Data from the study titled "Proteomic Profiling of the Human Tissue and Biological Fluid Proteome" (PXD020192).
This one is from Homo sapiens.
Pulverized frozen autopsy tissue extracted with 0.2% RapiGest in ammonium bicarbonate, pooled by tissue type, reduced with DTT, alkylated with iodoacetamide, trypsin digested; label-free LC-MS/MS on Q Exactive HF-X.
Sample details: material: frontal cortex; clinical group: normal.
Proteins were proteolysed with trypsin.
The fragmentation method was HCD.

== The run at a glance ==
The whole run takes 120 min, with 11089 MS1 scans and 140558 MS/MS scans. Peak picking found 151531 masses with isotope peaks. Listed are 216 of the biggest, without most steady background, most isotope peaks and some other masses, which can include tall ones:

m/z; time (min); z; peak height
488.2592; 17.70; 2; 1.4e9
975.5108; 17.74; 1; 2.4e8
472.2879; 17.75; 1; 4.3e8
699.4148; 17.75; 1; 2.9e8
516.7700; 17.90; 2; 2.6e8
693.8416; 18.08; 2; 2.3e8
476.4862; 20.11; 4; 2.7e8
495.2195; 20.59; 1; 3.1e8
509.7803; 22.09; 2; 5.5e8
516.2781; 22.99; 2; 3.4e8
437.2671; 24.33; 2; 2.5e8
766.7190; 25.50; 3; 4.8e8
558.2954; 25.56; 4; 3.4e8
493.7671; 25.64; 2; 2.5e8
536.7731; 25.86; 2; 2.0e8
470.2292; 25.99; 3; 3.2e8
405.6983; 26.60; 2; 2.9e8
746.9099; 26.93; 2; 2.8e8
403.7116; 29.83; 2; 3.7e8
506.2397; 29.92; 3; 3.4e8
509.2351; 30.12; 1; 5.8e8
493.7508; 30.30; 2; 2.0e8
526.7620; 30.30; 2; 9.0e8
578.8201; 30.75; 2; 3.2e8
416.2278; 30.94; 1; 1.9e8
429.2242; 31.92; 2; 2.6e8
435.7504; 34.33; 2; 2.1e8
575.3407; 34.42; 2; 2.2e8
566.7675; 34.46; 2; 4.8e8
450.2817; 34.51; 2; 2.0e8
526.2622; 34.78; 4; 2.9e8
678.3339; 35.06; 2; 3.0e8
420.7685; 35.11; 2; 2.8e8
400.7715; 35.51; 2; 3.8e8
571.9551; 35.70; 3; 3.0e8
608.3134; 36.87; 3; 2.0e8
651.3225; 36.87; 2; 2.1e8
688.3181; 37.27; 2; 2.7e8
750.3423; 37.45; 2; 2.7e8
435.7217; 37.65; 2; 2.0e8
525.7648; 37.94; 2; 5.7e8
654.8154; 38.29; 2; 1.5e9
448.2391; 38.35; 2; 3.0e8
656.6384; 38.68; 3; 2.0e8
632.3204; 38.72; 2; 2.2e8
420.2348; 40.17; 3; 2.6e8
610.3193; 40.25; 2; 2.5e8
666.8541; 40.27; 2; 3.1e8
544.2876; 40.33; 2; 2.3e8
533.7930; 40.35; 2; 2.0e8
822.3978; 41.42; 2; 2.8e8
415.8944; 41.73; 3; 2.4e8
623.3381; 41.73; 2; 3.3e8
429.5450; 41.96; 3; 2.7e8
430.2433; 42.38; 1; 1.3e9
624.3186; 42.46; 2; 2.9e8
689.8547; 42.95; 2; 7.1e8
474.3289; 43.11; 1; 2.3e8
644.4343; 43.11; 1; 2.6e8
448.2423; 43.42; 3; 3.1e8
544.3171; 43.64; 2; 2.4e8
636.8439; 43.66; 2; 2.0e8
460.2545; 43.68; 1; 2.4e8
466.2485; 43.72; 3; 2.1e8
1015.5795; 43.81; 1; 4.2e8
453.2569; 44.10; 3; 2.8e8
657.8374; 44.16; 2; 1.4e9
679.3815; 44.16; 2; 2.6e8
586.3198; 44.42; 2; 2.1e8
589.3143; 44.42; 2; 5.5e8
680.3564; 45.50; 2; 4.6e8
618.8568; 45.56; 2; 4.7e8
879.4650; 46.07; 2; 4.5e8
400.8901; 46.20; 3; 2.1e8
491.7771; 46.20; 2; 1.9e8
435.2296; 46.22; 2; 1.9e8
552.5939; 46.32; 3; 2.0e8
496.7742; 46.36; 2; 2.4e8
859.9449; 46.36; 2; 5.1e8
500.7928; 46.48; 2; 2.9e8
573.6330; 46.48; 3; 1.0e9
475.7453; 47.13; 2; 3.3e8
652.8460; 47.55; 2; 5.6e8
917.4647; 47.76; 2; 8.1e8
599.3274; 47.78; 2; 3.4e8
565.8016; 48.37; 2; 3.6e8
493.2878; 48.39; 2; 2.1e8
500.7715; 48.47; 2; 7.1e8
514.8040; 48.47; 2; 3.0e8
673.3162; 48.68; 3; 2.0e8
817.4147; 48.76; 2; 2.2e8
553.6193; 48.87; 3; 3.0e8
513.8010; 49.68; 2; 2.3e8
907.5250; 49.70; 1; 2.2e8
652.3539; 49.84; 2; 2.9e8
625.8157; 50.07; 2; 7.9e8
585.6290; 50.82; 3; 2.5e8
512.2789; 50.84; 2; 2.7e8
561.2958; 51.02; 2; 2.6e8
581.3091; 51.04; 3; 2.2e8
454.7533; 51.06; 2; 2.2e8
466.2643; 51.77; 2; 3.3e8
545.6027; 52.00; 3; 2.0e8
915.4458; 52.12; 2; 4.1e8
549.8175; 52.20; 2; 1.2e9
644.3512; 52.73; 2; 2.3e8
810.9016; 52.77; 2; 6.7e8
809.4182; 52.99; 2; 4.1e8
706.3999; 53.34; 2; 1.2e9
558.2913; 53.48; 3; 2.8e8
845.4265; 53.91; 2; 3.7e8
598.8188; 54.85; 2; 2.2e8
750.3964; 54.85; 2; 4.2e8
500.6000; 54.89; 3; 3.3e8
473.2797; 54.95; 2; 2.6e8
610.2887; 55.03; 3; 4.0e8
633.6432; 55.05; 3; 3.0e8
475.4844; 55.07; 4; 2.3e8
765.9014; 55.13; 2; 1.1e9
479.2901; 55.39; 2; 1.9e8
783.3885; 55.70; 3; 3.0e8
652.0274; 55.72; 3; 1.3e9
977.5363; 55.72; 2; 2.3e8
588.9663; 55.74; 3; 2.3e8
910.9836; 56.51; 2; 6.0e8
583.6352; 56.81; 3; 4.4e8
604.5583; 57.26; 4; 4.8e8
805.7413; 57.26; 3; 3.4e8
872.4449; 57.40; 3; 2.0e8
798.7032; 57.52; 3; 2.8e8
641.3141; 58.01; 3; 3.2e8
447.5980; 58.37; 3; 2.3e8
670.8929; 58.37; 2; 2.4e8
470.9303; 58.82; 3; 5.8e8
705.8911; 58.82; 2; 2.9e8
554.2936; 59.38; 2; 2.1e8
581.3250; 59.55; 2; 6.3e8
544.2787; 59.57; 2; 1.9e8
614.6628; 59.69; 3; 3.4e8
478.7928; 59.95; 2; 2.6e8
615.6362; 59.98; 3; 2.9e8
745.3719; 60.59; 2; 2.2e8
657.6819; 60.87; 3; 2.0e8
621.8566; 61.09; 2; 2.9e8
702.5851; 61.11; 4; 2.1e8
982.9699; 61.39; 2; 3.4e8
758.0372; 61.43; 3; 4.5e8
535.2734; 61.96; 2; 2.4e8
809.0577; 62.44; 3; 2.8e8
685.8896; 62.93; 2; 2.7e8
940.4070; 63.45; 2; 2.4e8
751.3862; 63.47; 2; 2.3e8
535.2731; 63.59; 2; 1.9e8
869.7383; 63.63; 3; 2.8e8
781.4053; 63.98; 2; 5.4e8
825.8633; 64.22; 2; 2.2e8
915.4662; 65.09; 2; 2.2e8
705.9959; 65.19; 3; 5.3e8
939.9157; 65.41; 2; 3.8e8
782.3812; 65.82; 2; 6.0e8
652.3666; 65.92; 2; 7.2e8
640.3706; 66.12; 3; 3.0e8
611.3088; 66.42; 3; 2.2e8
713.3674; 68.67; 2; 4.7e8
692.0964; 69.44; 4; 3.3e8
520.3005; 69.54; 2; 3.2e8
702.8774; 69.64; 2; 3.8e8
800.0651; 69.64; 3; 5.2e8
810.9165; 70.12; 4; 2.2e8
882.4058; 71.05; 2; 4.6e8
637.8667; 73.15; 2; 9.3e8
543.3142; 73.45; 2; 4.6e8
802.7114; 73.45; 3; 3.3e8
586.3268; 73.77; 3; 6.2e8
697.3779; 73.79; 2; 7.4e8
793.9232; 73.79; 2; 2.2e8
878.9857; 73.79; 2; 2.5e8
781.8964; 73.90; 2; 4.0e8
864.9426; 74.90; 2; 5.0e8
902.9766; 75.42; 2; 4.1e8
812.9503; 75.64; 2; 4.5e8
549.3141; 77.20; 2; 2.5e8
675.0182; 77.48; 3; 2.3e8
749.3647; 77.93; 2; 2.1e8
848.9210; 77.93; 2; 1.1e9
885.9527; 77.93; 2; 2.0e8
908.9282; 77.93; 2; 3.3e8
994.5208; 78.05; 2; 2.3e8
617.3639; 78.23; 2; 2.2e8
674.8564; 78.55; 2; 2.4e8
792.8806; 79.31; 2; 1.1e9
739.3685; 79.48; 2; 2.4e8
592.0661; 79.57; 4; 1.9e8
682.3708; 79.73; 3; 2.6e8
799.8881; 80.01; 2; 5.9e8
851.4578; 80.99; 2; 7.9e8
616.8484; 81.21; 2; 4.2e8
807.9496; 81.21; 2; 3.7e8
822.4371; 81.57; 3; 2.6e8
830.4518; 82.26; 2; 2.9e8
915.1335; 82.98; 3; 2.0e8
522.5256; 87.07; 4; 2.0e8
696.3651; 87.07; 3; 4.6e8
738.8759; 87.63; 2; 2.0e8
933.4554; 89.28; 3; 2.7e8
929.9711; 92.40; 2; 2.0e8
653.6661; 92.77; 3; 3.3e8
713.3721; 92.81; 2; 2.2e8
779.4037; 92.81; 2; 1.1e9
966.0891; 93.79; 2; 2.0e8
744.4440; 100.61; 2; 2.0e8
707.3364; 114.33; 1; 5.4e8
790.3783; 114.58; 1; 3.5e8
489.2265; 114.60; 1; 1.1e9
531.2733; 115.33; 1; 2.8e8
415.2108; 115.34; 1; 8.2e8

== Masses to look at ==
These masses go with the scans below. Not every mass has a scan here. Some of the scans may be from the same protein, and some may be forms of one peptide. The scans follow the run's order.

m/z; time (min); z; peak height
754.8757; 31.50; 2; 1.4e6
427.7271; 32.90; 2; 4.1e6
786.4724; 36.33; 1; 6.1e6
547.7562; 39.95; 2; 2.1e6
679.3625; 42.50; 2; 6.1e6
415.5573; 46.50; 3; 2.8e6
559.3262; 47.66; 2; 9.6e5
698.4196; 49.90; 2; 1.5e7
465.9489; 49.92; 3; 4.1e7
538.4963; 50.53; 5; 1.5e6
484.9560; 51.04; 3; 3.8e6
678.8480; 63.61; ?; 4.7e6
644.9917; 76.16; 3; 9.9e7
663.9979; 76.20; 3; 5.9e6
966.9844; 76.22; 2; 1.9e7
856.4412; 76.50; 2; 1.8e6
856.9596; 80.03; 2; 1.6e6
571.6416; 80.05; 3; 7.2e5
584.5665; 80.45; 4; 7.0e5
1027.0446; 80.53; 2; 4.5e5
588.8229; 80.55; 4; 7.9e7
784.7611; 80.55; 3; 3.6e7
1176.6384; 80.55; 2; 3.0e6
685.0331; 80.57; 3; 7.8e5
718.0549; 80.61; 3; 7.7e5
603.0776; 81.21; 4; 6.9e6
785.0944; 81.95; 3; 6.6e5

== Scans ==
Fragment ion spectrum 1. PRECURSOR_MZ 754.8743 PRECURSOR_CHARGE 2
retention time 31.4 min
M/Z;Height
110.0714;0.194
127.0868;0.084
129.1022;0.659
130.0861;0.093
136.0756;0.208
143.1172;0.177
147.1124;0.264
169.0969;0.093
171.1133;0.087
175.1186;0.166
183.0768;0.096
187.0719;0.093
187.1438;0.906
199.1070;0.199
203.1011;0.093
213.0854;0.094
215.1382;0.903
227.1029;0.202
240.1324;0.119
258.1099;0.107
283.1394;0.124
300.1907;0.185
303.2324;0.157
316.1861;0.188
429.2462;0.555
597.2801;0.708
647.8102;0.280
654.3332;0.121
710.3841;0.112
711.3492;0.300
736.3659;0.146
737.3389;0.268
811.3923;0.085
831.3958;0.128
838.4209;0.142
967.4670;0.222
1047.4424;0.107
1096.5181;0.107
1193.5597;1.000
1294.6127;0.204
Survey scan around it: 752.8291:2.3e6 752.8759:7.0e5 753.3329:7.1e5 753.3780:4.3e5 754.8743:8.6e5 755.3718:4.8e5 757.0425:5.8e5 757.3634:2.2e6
Ranking:
- TLTPEEC[+57.0215]QQFKK, 99%
Peaks accounted for:
| m/z | ion |
|---|---|
| 1193.5597 | y9 |
| 187.1438 | a2 |
| 215.1382 | b2 |
| 597.2801 | y9++ |
| 129.1022 | y1-H2O |
| 647.8102 | y10++ |
| 147.1124 | y1 |
| 967.4670 | y7 |
| 1294.6127 | y10 |
| 227.1029 | int(PE) |
| 199.1070 | int(TP) |
| 316.1861 | b3 |
| 838.4209 | y6 |
| 1096.5181 | y8 |
| 130.0861 | y1-NH3 |
| 171.1133 | int(TP-CO) |

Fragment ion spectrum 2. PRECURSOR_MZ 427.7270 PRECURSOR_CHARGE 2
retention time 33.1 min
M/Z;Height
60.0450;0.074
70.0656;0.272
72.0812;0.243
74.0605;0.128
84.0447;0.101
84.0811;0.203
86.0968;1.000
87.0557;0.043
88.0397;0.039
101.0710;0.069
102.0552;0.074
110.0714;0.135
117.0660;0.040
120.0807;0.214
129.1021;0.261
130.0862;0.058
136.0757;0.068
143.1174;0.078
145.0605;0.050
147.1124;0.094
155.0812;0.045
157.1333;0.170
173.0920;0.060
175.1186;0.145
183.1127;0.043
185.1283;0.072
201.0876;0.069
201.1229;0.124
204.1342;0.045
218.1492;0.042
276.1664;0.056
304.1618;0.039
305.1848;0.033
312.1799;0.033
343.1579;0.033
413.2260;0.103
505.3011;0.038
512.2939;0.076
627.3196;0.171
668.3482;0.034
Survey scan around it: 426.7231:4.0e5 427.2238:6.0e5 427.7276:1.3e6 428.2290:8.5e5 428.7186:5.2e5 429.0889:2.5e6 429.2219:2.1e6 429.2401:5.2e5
Ranking:
- NLDSIHR, 90%
Peaks accounted for:
| m/z | ion |
|---|---|
| 86.0968 | imm. L/I |
| 627.3196 | y5 |
| 175.1186 | y1 |
| 110.0714 | imm. H |
| 512.2939 | y4 |
| 60.0450 | imm. S |
| 87.0557 | a1 |
| 88.0397 | imm. D |
| 312.1799 | y2 |
| 343.1579 | b3 |

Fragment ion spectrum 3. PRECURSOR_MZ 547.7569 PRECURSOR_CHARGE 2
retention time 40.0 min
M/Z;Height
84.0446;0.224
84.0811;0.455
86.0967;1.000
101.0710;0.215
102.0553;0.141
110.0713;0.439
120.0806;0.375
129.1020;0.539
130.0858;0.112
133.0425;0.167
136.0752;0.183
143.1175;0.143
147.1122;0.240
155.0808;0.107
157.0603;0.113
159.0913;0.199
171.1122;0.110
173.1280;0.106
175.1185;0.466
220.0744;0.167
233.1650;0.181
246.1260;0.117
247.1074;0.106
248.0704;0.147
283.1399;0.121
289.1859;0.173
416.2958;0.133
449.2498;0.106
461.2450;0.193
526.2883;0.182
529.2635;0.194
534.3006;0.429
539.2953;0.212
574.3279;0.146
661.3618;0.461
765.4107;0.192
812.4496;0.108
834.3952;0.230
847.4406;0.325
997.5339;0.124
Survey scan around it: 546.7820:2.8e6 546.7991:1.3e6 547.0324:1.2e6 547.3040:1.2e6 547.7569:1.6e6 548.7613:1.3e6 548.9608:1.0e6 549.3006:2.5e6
Ranking:
- C[+57.0215]SWSLSQAR, 99%
Peaks accounted for:
| m/z | ion |
|---|---|
| 86.0967 | imm. L/I |
| 175.1185 | y1 |
| 661.3618 | y6 |
| 847.4406 | y7 |
| 84.0446 | imm. Q-NH3 |
| 101.0710 | imm. Q |
| 159.0913 | imm. W |
| 461.2450 | y4 |
| 133.0425 | a1 |
| 220.0744 | a2 |
| 248.0704 | b2 |
| 574.3279 | y5 |

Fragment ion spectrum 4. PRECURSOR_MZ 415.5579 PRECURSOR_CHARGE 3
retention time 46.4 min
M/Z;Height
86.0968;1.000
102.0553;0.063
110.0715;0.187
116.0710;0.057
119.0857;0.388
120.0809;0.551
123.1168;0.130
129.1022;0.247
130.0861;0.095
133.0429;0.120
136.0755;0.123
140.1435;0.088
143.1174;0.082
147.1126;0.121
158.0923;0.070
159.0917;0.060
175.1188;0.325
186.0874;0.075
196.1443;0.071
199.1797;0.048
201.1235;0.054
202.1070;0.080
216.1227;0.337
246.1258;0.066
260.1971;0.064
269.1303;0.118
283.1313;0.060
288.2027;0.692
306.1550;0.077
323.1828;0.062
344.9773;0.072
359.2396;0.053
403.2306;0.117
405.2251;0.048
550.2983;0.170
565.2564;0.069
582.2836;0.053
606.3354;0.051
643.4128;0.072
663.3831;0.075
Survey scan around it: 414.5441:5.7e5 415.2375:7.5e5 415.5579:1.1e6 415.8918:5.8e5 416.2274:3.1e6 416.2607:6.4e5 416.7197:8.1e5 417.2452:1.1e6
Ranking:
- KGHVC[+57.0215]IFDIR, 99%
Peaks accounted for:
| m/z | ion |
|---|---|
| 86.0968 | imm. L/I |
| 288.2027 | y2 |
| 120.0809 | imm. F |
| 175.1188 | y1 |
| 110.0715 | imm. H |
| 550.2983 | y4 |
| 133.0429 | imm. C(cam) |
| 403.2306 | y3 |
| 306.1550 | b3-NH3 |
| 663.3831 | y5 |
| 158.0923 | y1-NH3 |
| 565.2564 | b5-NH3 |
| 323.1828 | b3 |
| 283.1313 | b5-NH3++ |
| 582.2836 | b5 |
| 405.2251 | b4-NH3 |

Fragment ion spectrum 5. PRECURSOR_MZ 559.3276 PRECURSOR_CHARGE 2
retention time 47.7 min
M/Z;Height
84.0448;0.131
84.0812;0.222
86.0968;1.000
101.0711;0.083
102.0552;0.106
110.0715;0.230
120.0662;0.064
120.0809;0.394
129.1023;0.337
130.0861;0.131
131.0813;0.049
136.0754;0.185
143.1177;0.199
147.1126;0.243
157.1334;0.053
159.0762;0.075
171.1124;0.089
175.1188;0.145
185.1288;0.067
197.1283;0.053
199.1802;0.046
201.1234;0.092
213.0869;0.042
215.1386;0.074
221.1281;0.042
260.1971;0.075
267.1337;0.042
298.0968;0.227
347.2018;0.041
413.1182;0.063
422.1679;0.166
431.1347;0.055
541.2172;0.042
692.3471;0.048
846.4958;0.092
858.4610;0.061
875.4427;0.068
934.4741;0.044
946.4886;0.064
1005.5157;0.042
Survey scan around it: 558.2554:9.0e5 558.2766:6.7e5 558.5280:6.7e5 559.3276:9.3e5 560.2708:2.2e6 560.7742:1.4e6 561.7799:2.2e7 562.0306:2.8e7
Ranking:
- TGLSKEELLK, 80%
- none of these, 20%
Peaks accounted for:
| m/z | ion |
|---|---|
| 86.0968 | imm. L/I |
| 129.1023 | y1-H2O |
| 147.1126 | y1 |
| 84.0812 | imm. K-NH3 |
| 84.0448 | imm. E-H2O |
| 130.0861 | y1-NH3 |
| 102.0552 | imm. E |
| 846.4958 | y7 |
| 260.1971 | y2 |
| 159.0762 | b2 |
| 858.4610 | b8 |
| 131.0813 | a2 |

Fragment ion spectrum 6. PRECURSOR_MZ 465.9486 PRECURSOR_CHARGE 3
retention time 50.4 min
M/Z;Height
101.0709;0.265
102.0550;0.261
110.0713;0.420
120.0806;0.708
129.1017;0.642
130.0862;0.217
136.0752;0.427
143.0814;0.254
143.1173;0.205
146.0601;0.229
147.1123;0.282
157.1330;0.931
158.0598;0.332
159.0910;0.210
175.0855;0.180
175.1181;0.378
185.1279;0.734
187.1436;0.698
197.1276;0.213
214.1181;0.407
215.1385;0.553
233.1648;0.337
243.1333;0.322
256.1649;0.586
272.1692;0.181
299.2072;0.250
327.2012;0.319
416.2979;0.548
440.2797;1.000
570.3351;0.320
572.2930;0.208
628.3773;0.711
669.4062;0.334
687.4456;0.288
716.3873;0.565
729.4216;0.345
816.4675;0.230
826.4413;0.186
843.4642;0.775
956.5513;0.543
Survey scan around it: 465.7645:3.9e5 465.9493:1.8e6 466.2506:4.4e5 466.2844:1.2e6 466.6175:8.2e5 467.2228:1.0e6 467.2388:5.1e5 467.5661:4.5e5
Ranking:
- IAAAILNTPDLRK, 99%
Peaks accounted for:
| m/z | ion |
|---|---|
| 440.2797 | b5 |
| 157.1330 | a2 |
| 843.4642 | y7 |
| 185.1279 | b2 |
| 628.3773 | y5 |
| 129.1017 | y1-H2O |
| 256.1649 | b3 |
| 416.2979 | y3 |
| 956.5513 | y8 |
| 214.1181 | int(AAA) |
| 729.4216 | y6 |
| 327.2012 | b4 |
| 147.1123 | y1 |
| 143.0814 | int(AA) |
| 299.2072 | a4 |
| 130.0862 | y1-NH3 |
| 826.4413 | y7-NH3 |

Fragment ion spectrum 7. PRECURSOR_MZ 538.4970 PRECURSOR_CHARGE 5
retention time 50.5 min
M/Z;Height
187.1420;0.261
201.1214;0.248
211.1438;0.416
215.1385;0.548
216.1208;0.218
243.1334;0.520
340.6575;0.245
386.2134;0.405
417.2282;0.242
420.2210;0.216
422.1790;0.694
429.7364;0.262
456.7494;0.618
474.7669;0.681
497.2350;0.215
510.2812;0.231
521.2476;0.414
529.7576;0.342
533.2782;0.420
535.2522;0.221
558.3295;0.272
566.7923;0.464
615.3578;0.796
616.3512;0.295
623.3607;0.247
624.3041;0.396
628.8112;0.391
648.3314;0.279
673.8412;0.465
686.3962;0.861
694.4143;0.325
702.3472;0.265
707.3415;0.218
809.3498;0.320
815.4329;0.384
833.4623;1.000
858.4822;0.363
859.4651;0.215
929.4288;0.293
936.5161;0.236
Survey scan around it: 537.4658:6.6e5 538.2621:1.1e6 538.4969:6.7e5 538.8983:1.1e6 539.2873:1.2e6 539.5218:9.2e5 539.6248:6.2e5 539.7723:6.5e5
Ranking:
- KLAAGHELQPLAIVDQ[+0.9840]RPSSRASSR, 80%
- none of these, 20%
Peaks accounted for:
| m/z | ion |
|---|---|
| 615.3578 | b12++ |
| 474.7669 | b9++ |
| 673.8412 | y12++ |
| 566.7923 | y10++ |
| 624.3041 | y11++ |
| 420.2210 | y4 |

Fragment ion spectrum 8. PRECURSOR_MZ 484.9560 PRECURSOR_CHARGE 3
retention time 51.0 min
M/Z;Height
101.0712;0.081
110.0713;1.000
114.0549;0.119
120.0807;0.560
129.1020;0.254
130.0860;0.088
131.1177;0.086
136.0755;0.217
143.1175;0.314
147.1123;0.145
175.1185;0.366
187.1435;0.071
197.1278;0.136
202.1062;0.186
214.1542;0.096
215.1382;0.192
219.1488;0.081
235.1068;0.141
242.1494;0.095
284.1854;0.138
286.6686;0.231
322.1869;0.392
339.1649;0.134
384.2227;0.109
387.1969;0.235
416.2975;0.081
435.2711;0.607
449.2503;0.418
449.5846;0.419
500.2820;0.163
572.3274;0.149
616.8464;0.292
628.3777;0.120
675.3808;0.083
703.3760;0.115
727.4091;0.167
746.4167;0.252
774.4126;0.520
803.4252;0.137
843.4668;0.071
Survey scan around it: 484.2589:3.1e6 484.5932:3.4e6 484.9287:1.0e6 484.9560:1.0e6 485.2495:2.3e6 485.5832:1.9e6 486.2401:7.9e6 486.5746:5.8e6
Ranking:
- [+57.0215]-IAAAILNTPDLRK, 35%
- none of these, 65%
Peaks accounted for:
| m/z | ion |
|---|---|
| 143.1175 | a1 |
| 129.1020 | y1-H2O |
| 147.1123 | y1 |
| 628.3777 | y5 |
| 384.2227 | b4 |
| 214.1542 | a2 |
| 242.1494 | b2 |
| 130.0860 | y1-NH3 |
| 416.2975 | y3 |
| 843.4668 | y7 |

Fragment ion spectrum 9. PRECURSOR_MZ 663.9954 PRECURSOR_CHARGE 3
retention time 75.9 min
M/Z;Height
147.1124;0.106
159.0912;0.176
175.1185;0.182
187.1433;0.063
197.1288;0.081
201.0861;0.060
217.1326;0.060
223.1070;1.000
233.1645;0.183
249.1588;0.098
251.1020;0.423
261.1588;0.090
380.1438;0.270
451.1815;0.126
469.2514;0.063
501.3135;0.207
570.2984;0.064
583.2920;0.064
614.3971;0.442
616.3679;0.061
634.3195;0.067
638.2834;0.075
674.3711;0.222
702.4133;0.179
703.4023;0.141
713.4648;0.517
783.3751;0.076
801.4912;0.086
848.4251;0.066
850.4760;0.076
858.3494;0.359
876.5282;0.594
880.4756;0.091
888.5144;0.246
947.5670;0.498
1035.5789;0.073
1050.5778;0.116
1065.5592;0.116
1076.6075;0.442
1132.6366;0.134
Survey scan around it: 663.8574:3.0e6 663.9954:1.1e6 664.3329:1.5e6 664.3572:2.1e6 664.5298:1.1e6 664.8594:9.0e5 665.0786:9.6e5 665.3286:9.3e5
Ranking:
- [+57.0215]-RPSANC[+57.0215]DPFSVTEALIR, 70%
- none of these, 30%
Peaks accounted for:
| m/z | ion |
|---|---|
| 858.3494 | b7 |
| 888.5144 | y8 |
| 175.1185 | y1 |
| 702.4133 | y6 |
| 1132.6366 | y10 |
| 1035.5789 | y9 |
| 583.2920 | b5 |
| 469.2514 | b4 |

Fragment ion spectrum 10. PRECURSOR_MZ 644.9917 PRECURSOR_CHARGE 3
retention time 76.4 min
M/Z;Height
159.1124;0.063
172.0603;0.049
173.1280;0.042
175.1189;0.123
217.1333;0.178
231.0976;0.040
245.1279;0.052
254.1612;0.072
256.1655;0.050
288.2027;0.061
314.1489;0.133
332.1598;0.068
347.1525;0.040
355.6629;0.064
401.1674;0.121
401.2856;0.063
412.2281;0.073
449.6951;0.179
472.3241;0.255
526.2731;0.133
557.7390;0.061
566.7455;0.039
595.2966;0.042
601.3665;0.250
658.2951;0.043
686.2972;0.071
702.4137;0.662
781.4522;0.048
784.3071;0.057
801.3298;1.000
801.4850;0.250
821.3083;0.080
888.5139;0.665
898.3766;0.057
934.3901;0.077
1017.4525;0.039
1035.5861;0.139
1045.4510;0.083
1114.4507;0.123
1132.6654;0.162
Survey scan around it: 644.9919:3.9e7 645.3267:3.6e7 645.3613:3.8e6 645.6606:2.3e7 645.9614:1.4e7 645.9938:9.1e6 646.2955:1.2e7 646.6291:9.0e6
Ranking:
- RPSANC[+57.0215]DPFSVTEALIR, 99%
Peaks accounted for:
| m/z | ion |
|---|---|
| 801.3298 | b7 |
| 888.5139 | y8 |
| 702.4137 | y6 |
| 472.3241 | y4 |
| 601.3665 | y5 |
| 801.4850 | y7 |
| 449.6951 | b8++ |
| 217.1333 | int(PF-CO) |
| 1035.5861 | y9 |
| 526.2731 | b5 |
| 314.1489 | int(PFS-H2O) |
| 175.1189 | y1 |
| 401.1674 | b7++ |
| 1045.4510 | b9 |
| 412.2281 | b4 |
| 254.1612 | b2 |
| 686.2972 | b6 |
| 332.1598 | int(PFS) |
| 401.2856 | y3 |
| 288.2027 | y2 |
| 557.7390 | b10-H2O++ |
| 898.3766 | b8 |
| 784.3071 | b7-NH3 |
| 245.1279 | int(PF) |
| 658.2951 | b12-NH3++ |
| 231.0976 | int(TE) |
| 1017.4525 | a9 |
| 566.7455 | b10++ |

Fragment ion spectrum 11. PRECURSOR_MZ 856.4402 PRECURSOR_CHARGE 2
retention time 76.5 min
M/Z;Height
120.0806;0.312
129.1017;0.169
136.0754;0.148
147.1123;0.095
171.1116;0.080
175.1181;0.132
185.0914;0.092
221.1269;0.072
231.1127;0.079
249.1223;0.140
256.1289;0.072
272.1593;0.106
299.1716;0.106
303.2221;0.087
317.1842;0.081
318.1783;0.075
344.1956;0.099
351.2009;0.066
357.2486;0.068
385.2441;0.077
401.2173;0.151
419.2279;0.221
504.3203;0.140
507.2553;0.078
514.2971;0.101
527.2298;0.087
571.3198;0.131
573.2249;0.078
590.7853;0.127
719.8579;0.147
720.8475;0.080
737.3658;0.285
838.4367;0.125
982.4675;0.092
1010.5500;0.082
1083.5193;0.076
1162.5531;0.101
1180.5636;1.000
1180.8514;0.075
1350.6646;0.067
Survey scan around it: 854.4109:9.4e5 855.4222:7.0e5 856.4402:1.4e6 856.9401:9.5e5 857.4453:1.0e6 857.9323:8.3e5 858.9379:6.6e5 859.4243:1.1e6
Ranking:
- FTLGLPTGSTPLGC[+57.0215]YK, 99%
Peaks accounted for:
| m/z | ion |
|---|---|
| 1180.5636 | y11 |
| 120.0806 | imm. F |
| 737.3658 | y6 |
| 419.2279 | b4 |
| 129.1017 | y1-H2O |
| 401.2173 | b4-H2O |
| 136.0754 | imm. Y |
| 249.1223 | b2 |
| 590.7853 | y11++ |
| 272.1593 | int(TLG) |
| 1162.5531 | y11-H2O |
| 514.2971 | b5-H2O |
| 344.1956 | b3-H2O |
| 147.1123 | y1 |
| 982.4675 | y9 |
| 527.2298 | y4 |
| 171.1116 | int(LG) |
| 231.1127 | b2-H2O |
| 385.2441 | int(TLGL) |
| 1083.5193 | y10 |
| 221.1269 | a2 |
| 256.1289 | int(PTG) |
| 1350.6646 | y13 |

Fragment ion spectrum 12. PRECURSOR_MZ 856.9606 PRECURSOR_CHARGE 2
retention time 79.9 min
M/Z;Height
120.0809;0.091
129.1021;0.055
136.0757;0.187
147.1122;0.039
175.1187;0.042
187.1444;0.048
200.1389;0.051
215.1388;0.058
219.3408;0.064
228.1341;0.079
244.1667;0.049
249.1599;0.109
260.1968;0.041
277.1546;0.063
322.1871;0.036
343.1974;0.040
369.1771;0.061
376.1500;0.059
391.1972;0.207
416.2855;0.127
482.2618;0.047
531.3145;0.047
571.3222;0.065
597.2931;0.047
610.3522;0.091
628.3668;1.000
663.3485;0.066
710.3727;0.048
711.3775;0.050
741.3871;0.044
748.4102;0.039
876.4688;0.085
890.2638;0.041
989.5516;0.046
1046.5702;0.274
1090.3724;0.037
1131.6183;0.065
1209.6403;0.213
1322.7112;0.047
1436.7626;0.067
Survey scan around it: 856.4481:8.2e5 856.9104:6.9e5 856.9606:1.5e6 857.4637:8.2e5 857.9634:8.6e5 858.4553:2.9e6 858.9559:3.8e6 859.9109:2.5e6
Ranking:
- YINLYGLQQQGIFR, 99%
Peaks accounted for:
| m/z | ion |
|---|---|
| 1046.5702 | y9 |
| 1209.6403 | y10 |
| 391.1972 | b3 |
| 136.0757 | imm. Y |
| 249.1599 | a2 |
| 120.0809 | imm. F |
| 876.4688 | y7 |
| 1436.7626 | y12 |
| 277.1546 | b2 |
| 710.3727 | y12-NH3++ |
| 1322.7112 | y11 |
| 989.5516 | y8 |
| 175.1187 | y1 |
| 748.4102 | y6 |
| 322.1871 | y2 |

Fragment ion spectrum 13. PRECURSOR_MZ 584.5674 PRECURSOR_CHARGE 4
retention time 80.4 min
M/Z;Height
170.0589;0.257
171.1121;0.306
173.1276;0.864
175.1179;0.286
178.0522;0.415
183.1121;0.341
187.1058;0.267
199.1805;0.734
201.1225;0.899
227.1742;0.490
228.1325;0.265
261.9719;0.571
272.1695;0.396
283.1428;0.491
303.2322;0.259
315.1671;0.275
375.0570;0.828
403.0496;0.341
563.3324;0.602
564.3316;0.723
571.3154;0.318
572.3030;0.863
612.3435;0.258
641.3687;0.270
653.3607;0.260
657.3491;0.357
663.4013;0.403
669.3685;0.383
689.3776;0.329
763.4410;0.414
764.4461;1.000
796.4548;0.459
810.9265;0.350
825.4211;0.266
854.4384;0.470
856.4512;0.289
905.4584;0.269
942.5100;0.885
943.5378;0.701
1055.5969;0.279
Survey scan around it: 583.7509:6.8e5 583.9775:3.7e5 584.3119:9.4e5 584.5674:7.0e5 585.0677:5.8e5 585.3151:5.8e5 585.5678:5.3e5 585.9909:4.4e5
Ranking:
- ISVAGVTSSN[-17.0265]VGYLAHAIHQVTK, 40%
- none of these, 60%
Peaks accounted for:
| m/z | ion |
|---|---|
| 201.1225 | b2 |
| 173.1276 | a2 |
| 854.4384 | y16++ |
| 796.4548 | y7 |
| 669.3685 | y12++ |
| 810.9265 | y15++ |
| 183.1121 | b2-H2O |
| 315.1671 | int(SVAG) |
| 228.1325 | int(VAG) |
| 612.3435 | y5 |

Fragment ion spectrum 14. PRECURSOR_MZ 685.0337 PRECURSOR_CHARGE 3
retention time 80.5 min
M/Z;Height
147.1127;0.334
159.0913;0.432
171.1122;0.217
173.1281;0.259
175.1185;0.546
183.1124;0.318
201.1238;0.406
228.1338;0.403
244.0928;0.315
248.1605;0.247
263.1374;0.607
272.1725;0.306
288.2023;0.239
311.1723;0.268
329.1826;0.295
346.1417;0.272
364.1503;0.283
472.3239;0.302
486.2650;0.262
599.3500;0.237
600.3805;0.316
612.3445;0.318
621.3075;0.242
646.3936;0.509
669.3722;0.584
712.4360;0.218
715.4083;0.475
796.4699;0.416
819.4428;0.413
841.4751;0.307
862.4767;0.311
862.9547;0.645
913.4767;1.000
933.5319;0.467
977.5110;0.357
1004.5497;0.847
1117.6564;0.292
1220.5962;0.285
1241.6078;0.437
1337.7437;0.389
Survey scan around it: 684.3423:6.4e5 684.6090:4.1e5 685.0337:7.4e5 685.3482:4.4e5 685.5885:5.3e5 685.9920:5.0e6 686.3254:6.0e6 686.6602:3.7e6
Ranking:
- AGVTSSNVGYLAHAIHQVTK, 99%
Peaks accounted for:
| m/z | ion |
|---|---|
| 913.4767 | y17++ |
| 1004.5497 | y9 |
| 862.9547 | y16++ |
| 669.3722 | y12++ |
| 933.5319 | y8 |
| 796.4699 | y7 |
| 819.4428 | y15++ |
| 201.1238 | int(VT) |
| 228.1338 | b3 |
| 1337.7437 | y12 |
| 147.1127 | y1 |
| 183.1124 | int(VT-H2O) |
| 612.3445 | y5 |
| 329.1826 | b4 |
| 1117.6564 | y10 |
| 311.1723 | b4-H2O |
| 173.1281 | int(VT-CO) |
| 248.1605 | y2 |

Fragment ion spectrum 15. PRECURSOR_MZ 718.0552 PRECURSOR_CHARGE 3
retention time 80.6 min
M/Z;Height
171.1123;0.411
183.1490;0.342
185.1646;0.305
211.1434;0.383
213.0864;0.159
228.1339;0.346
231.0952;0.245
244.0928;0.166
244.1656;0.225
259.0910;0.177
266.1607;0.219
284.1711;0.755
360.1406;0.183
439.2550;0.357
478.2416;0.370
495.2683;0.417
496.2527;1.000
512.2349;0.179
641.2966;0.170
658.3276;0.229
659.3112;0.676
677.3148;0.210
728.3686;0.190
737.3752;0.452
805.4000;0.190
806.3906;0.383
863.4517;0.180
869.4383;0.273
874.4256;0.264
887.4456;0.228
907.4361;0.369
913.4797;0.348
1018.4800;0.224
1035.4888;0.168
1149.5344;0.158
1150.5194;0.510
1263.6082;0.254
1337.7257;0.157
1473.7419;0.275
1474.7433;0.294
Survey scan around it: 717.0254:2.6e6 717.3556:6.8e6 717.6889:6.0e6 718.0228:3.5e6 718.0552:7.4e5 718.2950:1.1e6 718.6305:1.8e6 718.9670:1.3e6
Ranking:
- VAGVTSSNVGYLAHAIHQVTK, 50%
- none of these, 50%
Peaks accounted for:
| m/z | ion |
|---|---|
| 171.1123 | b2 |
| 913.4797 | y17++ |
| 228.1339 | b3 |
| 1018.4800 | b11-NH3 |
| 1337.7257 | y12 |

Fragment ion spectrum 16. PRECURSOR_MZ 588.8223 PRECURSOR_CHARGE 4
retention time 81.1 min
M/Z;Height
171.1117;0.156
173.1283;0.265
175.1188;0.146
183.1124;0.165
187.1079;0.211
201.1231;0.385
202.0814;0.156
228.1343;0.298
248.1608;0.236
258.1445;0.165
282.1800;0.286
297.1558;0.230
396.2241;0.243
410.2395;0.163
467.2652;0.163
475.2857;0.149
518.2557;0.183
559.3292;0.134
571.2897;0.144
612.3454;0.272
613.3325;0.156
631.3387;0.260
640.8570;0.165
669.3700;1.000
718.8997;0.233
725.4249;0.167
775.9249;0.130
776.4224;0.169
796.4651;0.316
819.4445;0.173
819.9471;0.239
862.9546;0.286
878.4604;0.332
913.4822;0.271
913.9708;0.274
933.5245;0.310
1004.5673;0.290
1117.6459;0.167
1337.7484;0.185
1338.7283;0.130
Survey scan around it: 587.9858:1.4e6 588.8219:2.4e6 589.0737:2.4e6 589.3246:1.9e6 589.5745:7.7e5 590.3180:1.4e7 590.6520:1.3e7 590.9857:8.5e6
Relative to scan 14, the neutral mass is about 299.18 Da heavier. The two peak together, so the shorter may have broken off the longer in the ion source. Shared peaks include that scan's y7, y8, y9, y10, y12++, y15++, y16++ and y17++.
Ranking:
- ISVAGVTSSNVGYLAHAIHQVTK, 99%
Peaks accounted for:
| m/z | ion |
|---|---|
| 669.3700 | y12++ |
| 201.1231 | b2 |
| 796.4651 | y7 |
| 933.5245 | y8 |
| 228.1343 | int(QV) |
| 1004.5673 | y9 |
| 282.1800 | b3-H2O |
| 862.9546 | y16++ |
| 612.3454 | y5 |
| 913.4822 | y17++ |
| 173.1283 | a2 |
| 819.9471 | y15++ M+1 |
| 248.1608 | y2 |
| 718.8997 | y13++ |
| 187.1079 | int(SV) |
| 819.4445 | y15++ |
| 776.4224 | y14++ M+1 |
| 1117.6459 | y10 |
| 725.4249 | y6 |
| 183.1124 | b2-H2O |
| 258.1445 | int(SVA) |
| 640.8570 | y11++ |
| 410.2395 | b5-H2O |
| 467.2652 | y8++ |
| 202.0814 | int(SN) |
| 171.1117 | int(VA) |
| 475.2857 | y4 |
| 559.3292 | y10++ |
| 775.9249 | y14++ |

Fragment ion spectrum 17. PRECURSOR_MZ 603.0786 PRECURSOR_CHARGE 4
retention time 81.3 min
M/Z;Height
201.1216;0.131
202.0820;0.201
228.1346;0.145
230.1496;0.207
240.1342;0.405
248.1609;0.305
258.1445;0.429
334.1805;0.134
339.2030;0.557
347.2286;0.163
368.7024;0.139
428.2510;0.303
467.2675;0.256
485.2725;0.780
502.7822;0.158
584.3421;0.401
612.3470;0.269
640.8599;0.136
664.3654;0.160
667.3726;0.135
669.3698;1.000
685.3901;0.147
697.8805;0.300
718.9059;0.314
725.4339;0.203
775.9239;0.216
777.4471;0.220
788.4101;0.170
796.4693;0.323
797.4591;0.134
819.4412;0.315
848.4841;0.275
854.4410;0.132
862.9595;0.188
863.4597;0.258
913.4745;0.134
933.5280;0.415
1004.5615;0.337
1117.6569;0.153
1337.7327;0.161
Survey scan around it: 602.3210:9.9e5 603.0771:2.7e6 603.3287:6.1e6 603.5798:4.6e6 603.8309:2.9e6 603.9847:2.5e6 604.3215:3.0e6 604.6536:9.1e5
Relative to scan 16, this peptide measures about 57.03 Da heavier. Shared peaks include scan 16's y10, y11++, y12++, y13++, y14++, y15++, y16++ and y17++. Shifted by that mass: that scan's b2 to 258.1445.
Ranking:
- [+57.0215]-ISVAGVTSSNVGYLAHAIHQVTK, 75%
- none of these, 25%
Peaks accounted for:
| m/z | ion |
|---|---|
| 669.3698 | y12++ |
| 485.2725 | b5 |
| 339.2030 | b3-H2O |
| 258.1445 | b2 |
| 933.5280 | y8 |
| 240.1342 | b2-H2O |
| 584.3421 | b6 |
| 1004.5615 | y9 |
| 796.4693 | y7 |
| 819.4412 | y15++ |
| 718.9059 | y13++ |
| 248.1609 | y2 |
| 428.2510 | b4 |
| 612.3470 | y5 |
| 863.4597 | y16++ M+1 |
| 467.2675 | y8++ |
| 775.9239 | y14++ |
| 230.1496 | a2 |
| 725.4339 | y6 |
| 202.0820 | int(SN) |
| 862.9595 | y16++ |
| 347.2286 | y3 |
| 1337.7327 | y12 |
| 502.7822 | y9++ |
| 1117.6569 | y10 |
| 685.3901 | b7 |
| 228.1346 | int(QV) |
| 640.8599 | y11++ |
| 667.3726 | b7-H2O |
| 913.4745 | y17++ |
| 854.4410 | y16-NH3++ |
| 201.1216 | int(VT) |

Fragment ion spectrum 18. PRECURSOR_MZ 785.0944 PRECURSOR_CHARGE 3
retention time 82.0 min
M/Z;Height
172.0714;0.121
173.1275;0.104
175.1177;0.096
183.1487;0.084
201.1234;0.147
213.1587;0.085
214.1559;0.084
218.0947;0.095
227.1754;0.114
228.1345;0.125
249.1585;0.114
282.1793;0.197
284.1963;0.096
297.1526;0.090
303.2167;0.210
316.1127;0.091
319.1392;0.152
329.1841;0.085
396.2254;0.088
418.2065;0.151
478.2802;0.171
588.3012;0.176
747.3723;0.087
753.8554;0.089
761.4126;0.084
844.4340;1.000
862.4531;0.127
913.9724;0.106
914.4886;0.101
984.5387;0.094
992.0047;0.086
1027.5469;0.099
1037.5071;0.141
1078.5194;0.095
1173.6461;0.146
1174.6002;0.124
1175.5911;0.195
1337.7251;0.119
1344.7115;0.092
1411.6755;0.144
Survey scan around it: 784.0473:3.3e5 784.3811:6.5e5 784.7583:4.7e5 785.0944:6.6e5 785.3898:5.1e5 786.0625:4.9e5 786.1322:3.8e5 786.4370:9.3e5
Ranking:
- ISVAGVTSSN[+0.9840]VGYLAHAIHQVTK, 45%
- ISVAGVTSSNVGYLAHAIHQVTK selected as M+1, 5%
- none of these, 50%
Deamidation and a 13C precursor both add about 1 Da.
Fragments explained for the leading candidate:
| m/z | ion |
|---|---|
| 282.1793 | b3-H2O |
| 201.1234 | b2 |
| 862.4531 | b18-H2O++ |
| 1337.7251 | y12 |
| 913.9724 | y17++ |
| 173.1275 | a2 |
| 1027.5469 | y20++ |
| 992.0047 | y19++ |

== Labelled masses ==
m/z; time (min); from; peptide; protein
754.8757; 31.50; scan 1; TLTPEEC[+57.0215]QQFKK; SEPTIN7
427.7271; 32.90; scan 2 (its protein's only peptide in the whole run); NLDSIHR; CCDC102B (rests on one peptide)
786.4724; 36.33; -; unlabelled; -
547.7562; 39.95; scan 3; C[+57.0215]SWSLSQAR; SLC3A2
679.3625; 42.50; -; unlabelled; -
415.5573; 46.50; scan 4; KGHVC[+57.0215]IFDIR; DMXL2
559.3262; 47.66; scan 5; TGLSKEELLK (uncertain); SLC3A2, if the peptide is right
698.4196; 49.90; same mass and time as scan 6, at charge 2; IAAAILNTPDLRK; GOT2
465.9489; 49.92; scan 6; IAAAILNTPDLRK; GOT2
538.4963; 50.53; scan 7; KLAAGHELQPLAIVDQ[+0.9840]RPSSRASSR (uncertain); GJA1, if the peptide is right
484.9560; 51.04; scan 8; [+57.0215]-IAAAILNTPDLRK (only a guess); GOT2, if the peptide is right
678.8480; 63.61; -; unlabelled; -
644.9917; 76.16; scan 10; RPSANC[+57.0215]DPFSVTEALIR; GLUL
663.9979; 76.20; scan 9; [+57.0215]-RPSANC[+57.0215]DPFSVTEALIR (uncertain); GLUL, if the peptide is right
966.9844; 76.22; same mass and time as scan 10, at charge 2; RPSANC[+57.0215]DPFSVTEALIR; GLUL
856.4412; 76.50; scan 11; FTLGLPTGSTPLGC[+57.0215]YK; GNPDA1 (or a close relative)
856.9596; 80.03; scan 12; YINLYGLQQQGIFR; SRGAP3
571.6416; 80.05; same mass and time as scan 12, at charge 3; YINLYGLQQQGIFR; SRGAP3
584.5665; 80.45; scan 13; ISVAGVTSSN[-17.0265]VGYLAHAIHQVTK (only a guess); GOT2, if the peptide is right
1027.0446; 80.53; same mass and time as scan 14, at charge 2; AGVTSSNVGYLAHAIHQVTK; GOT2
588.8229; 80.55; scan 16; ISVAGVTSSNVGYLAHAIHQVTK; GOT2
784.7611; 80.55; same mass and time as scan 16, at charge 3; ISVAGVTSSNVGYLAHAIHQVTK; GOT2
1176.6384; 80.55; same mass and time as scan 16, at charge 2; ISVAGVTSSNVGYLAHAIHQVTK; GOT2
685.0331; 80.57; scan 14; AGVTSSNVGYLAHAIHQVTK; GOT2
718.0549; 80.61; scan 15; VAGVTSSNVGYLAHAIHQVTK (uncertain); GOT2, if the peptide is right
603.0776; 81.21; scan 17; [+57.0215]-ISVAGVTSSNVGYLAHAIHQVTK (uncertain); GOT2, if the peptide is right
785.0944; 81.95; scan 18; ISVAGVTSSN[+0.9840]VGYLAHAIHQVTK (only a guess); GOT2, if the peptide is right

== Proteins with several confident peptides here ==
- Scans 6, 14 and 16: 3 peptides of Aspartate aminotransferase, mitochondrial (GOT2, P00505). These scans cover residues 326-338 and 408-430 of its 430 residues. Scans 8, 13, 15, 17 and 18 may belong here too.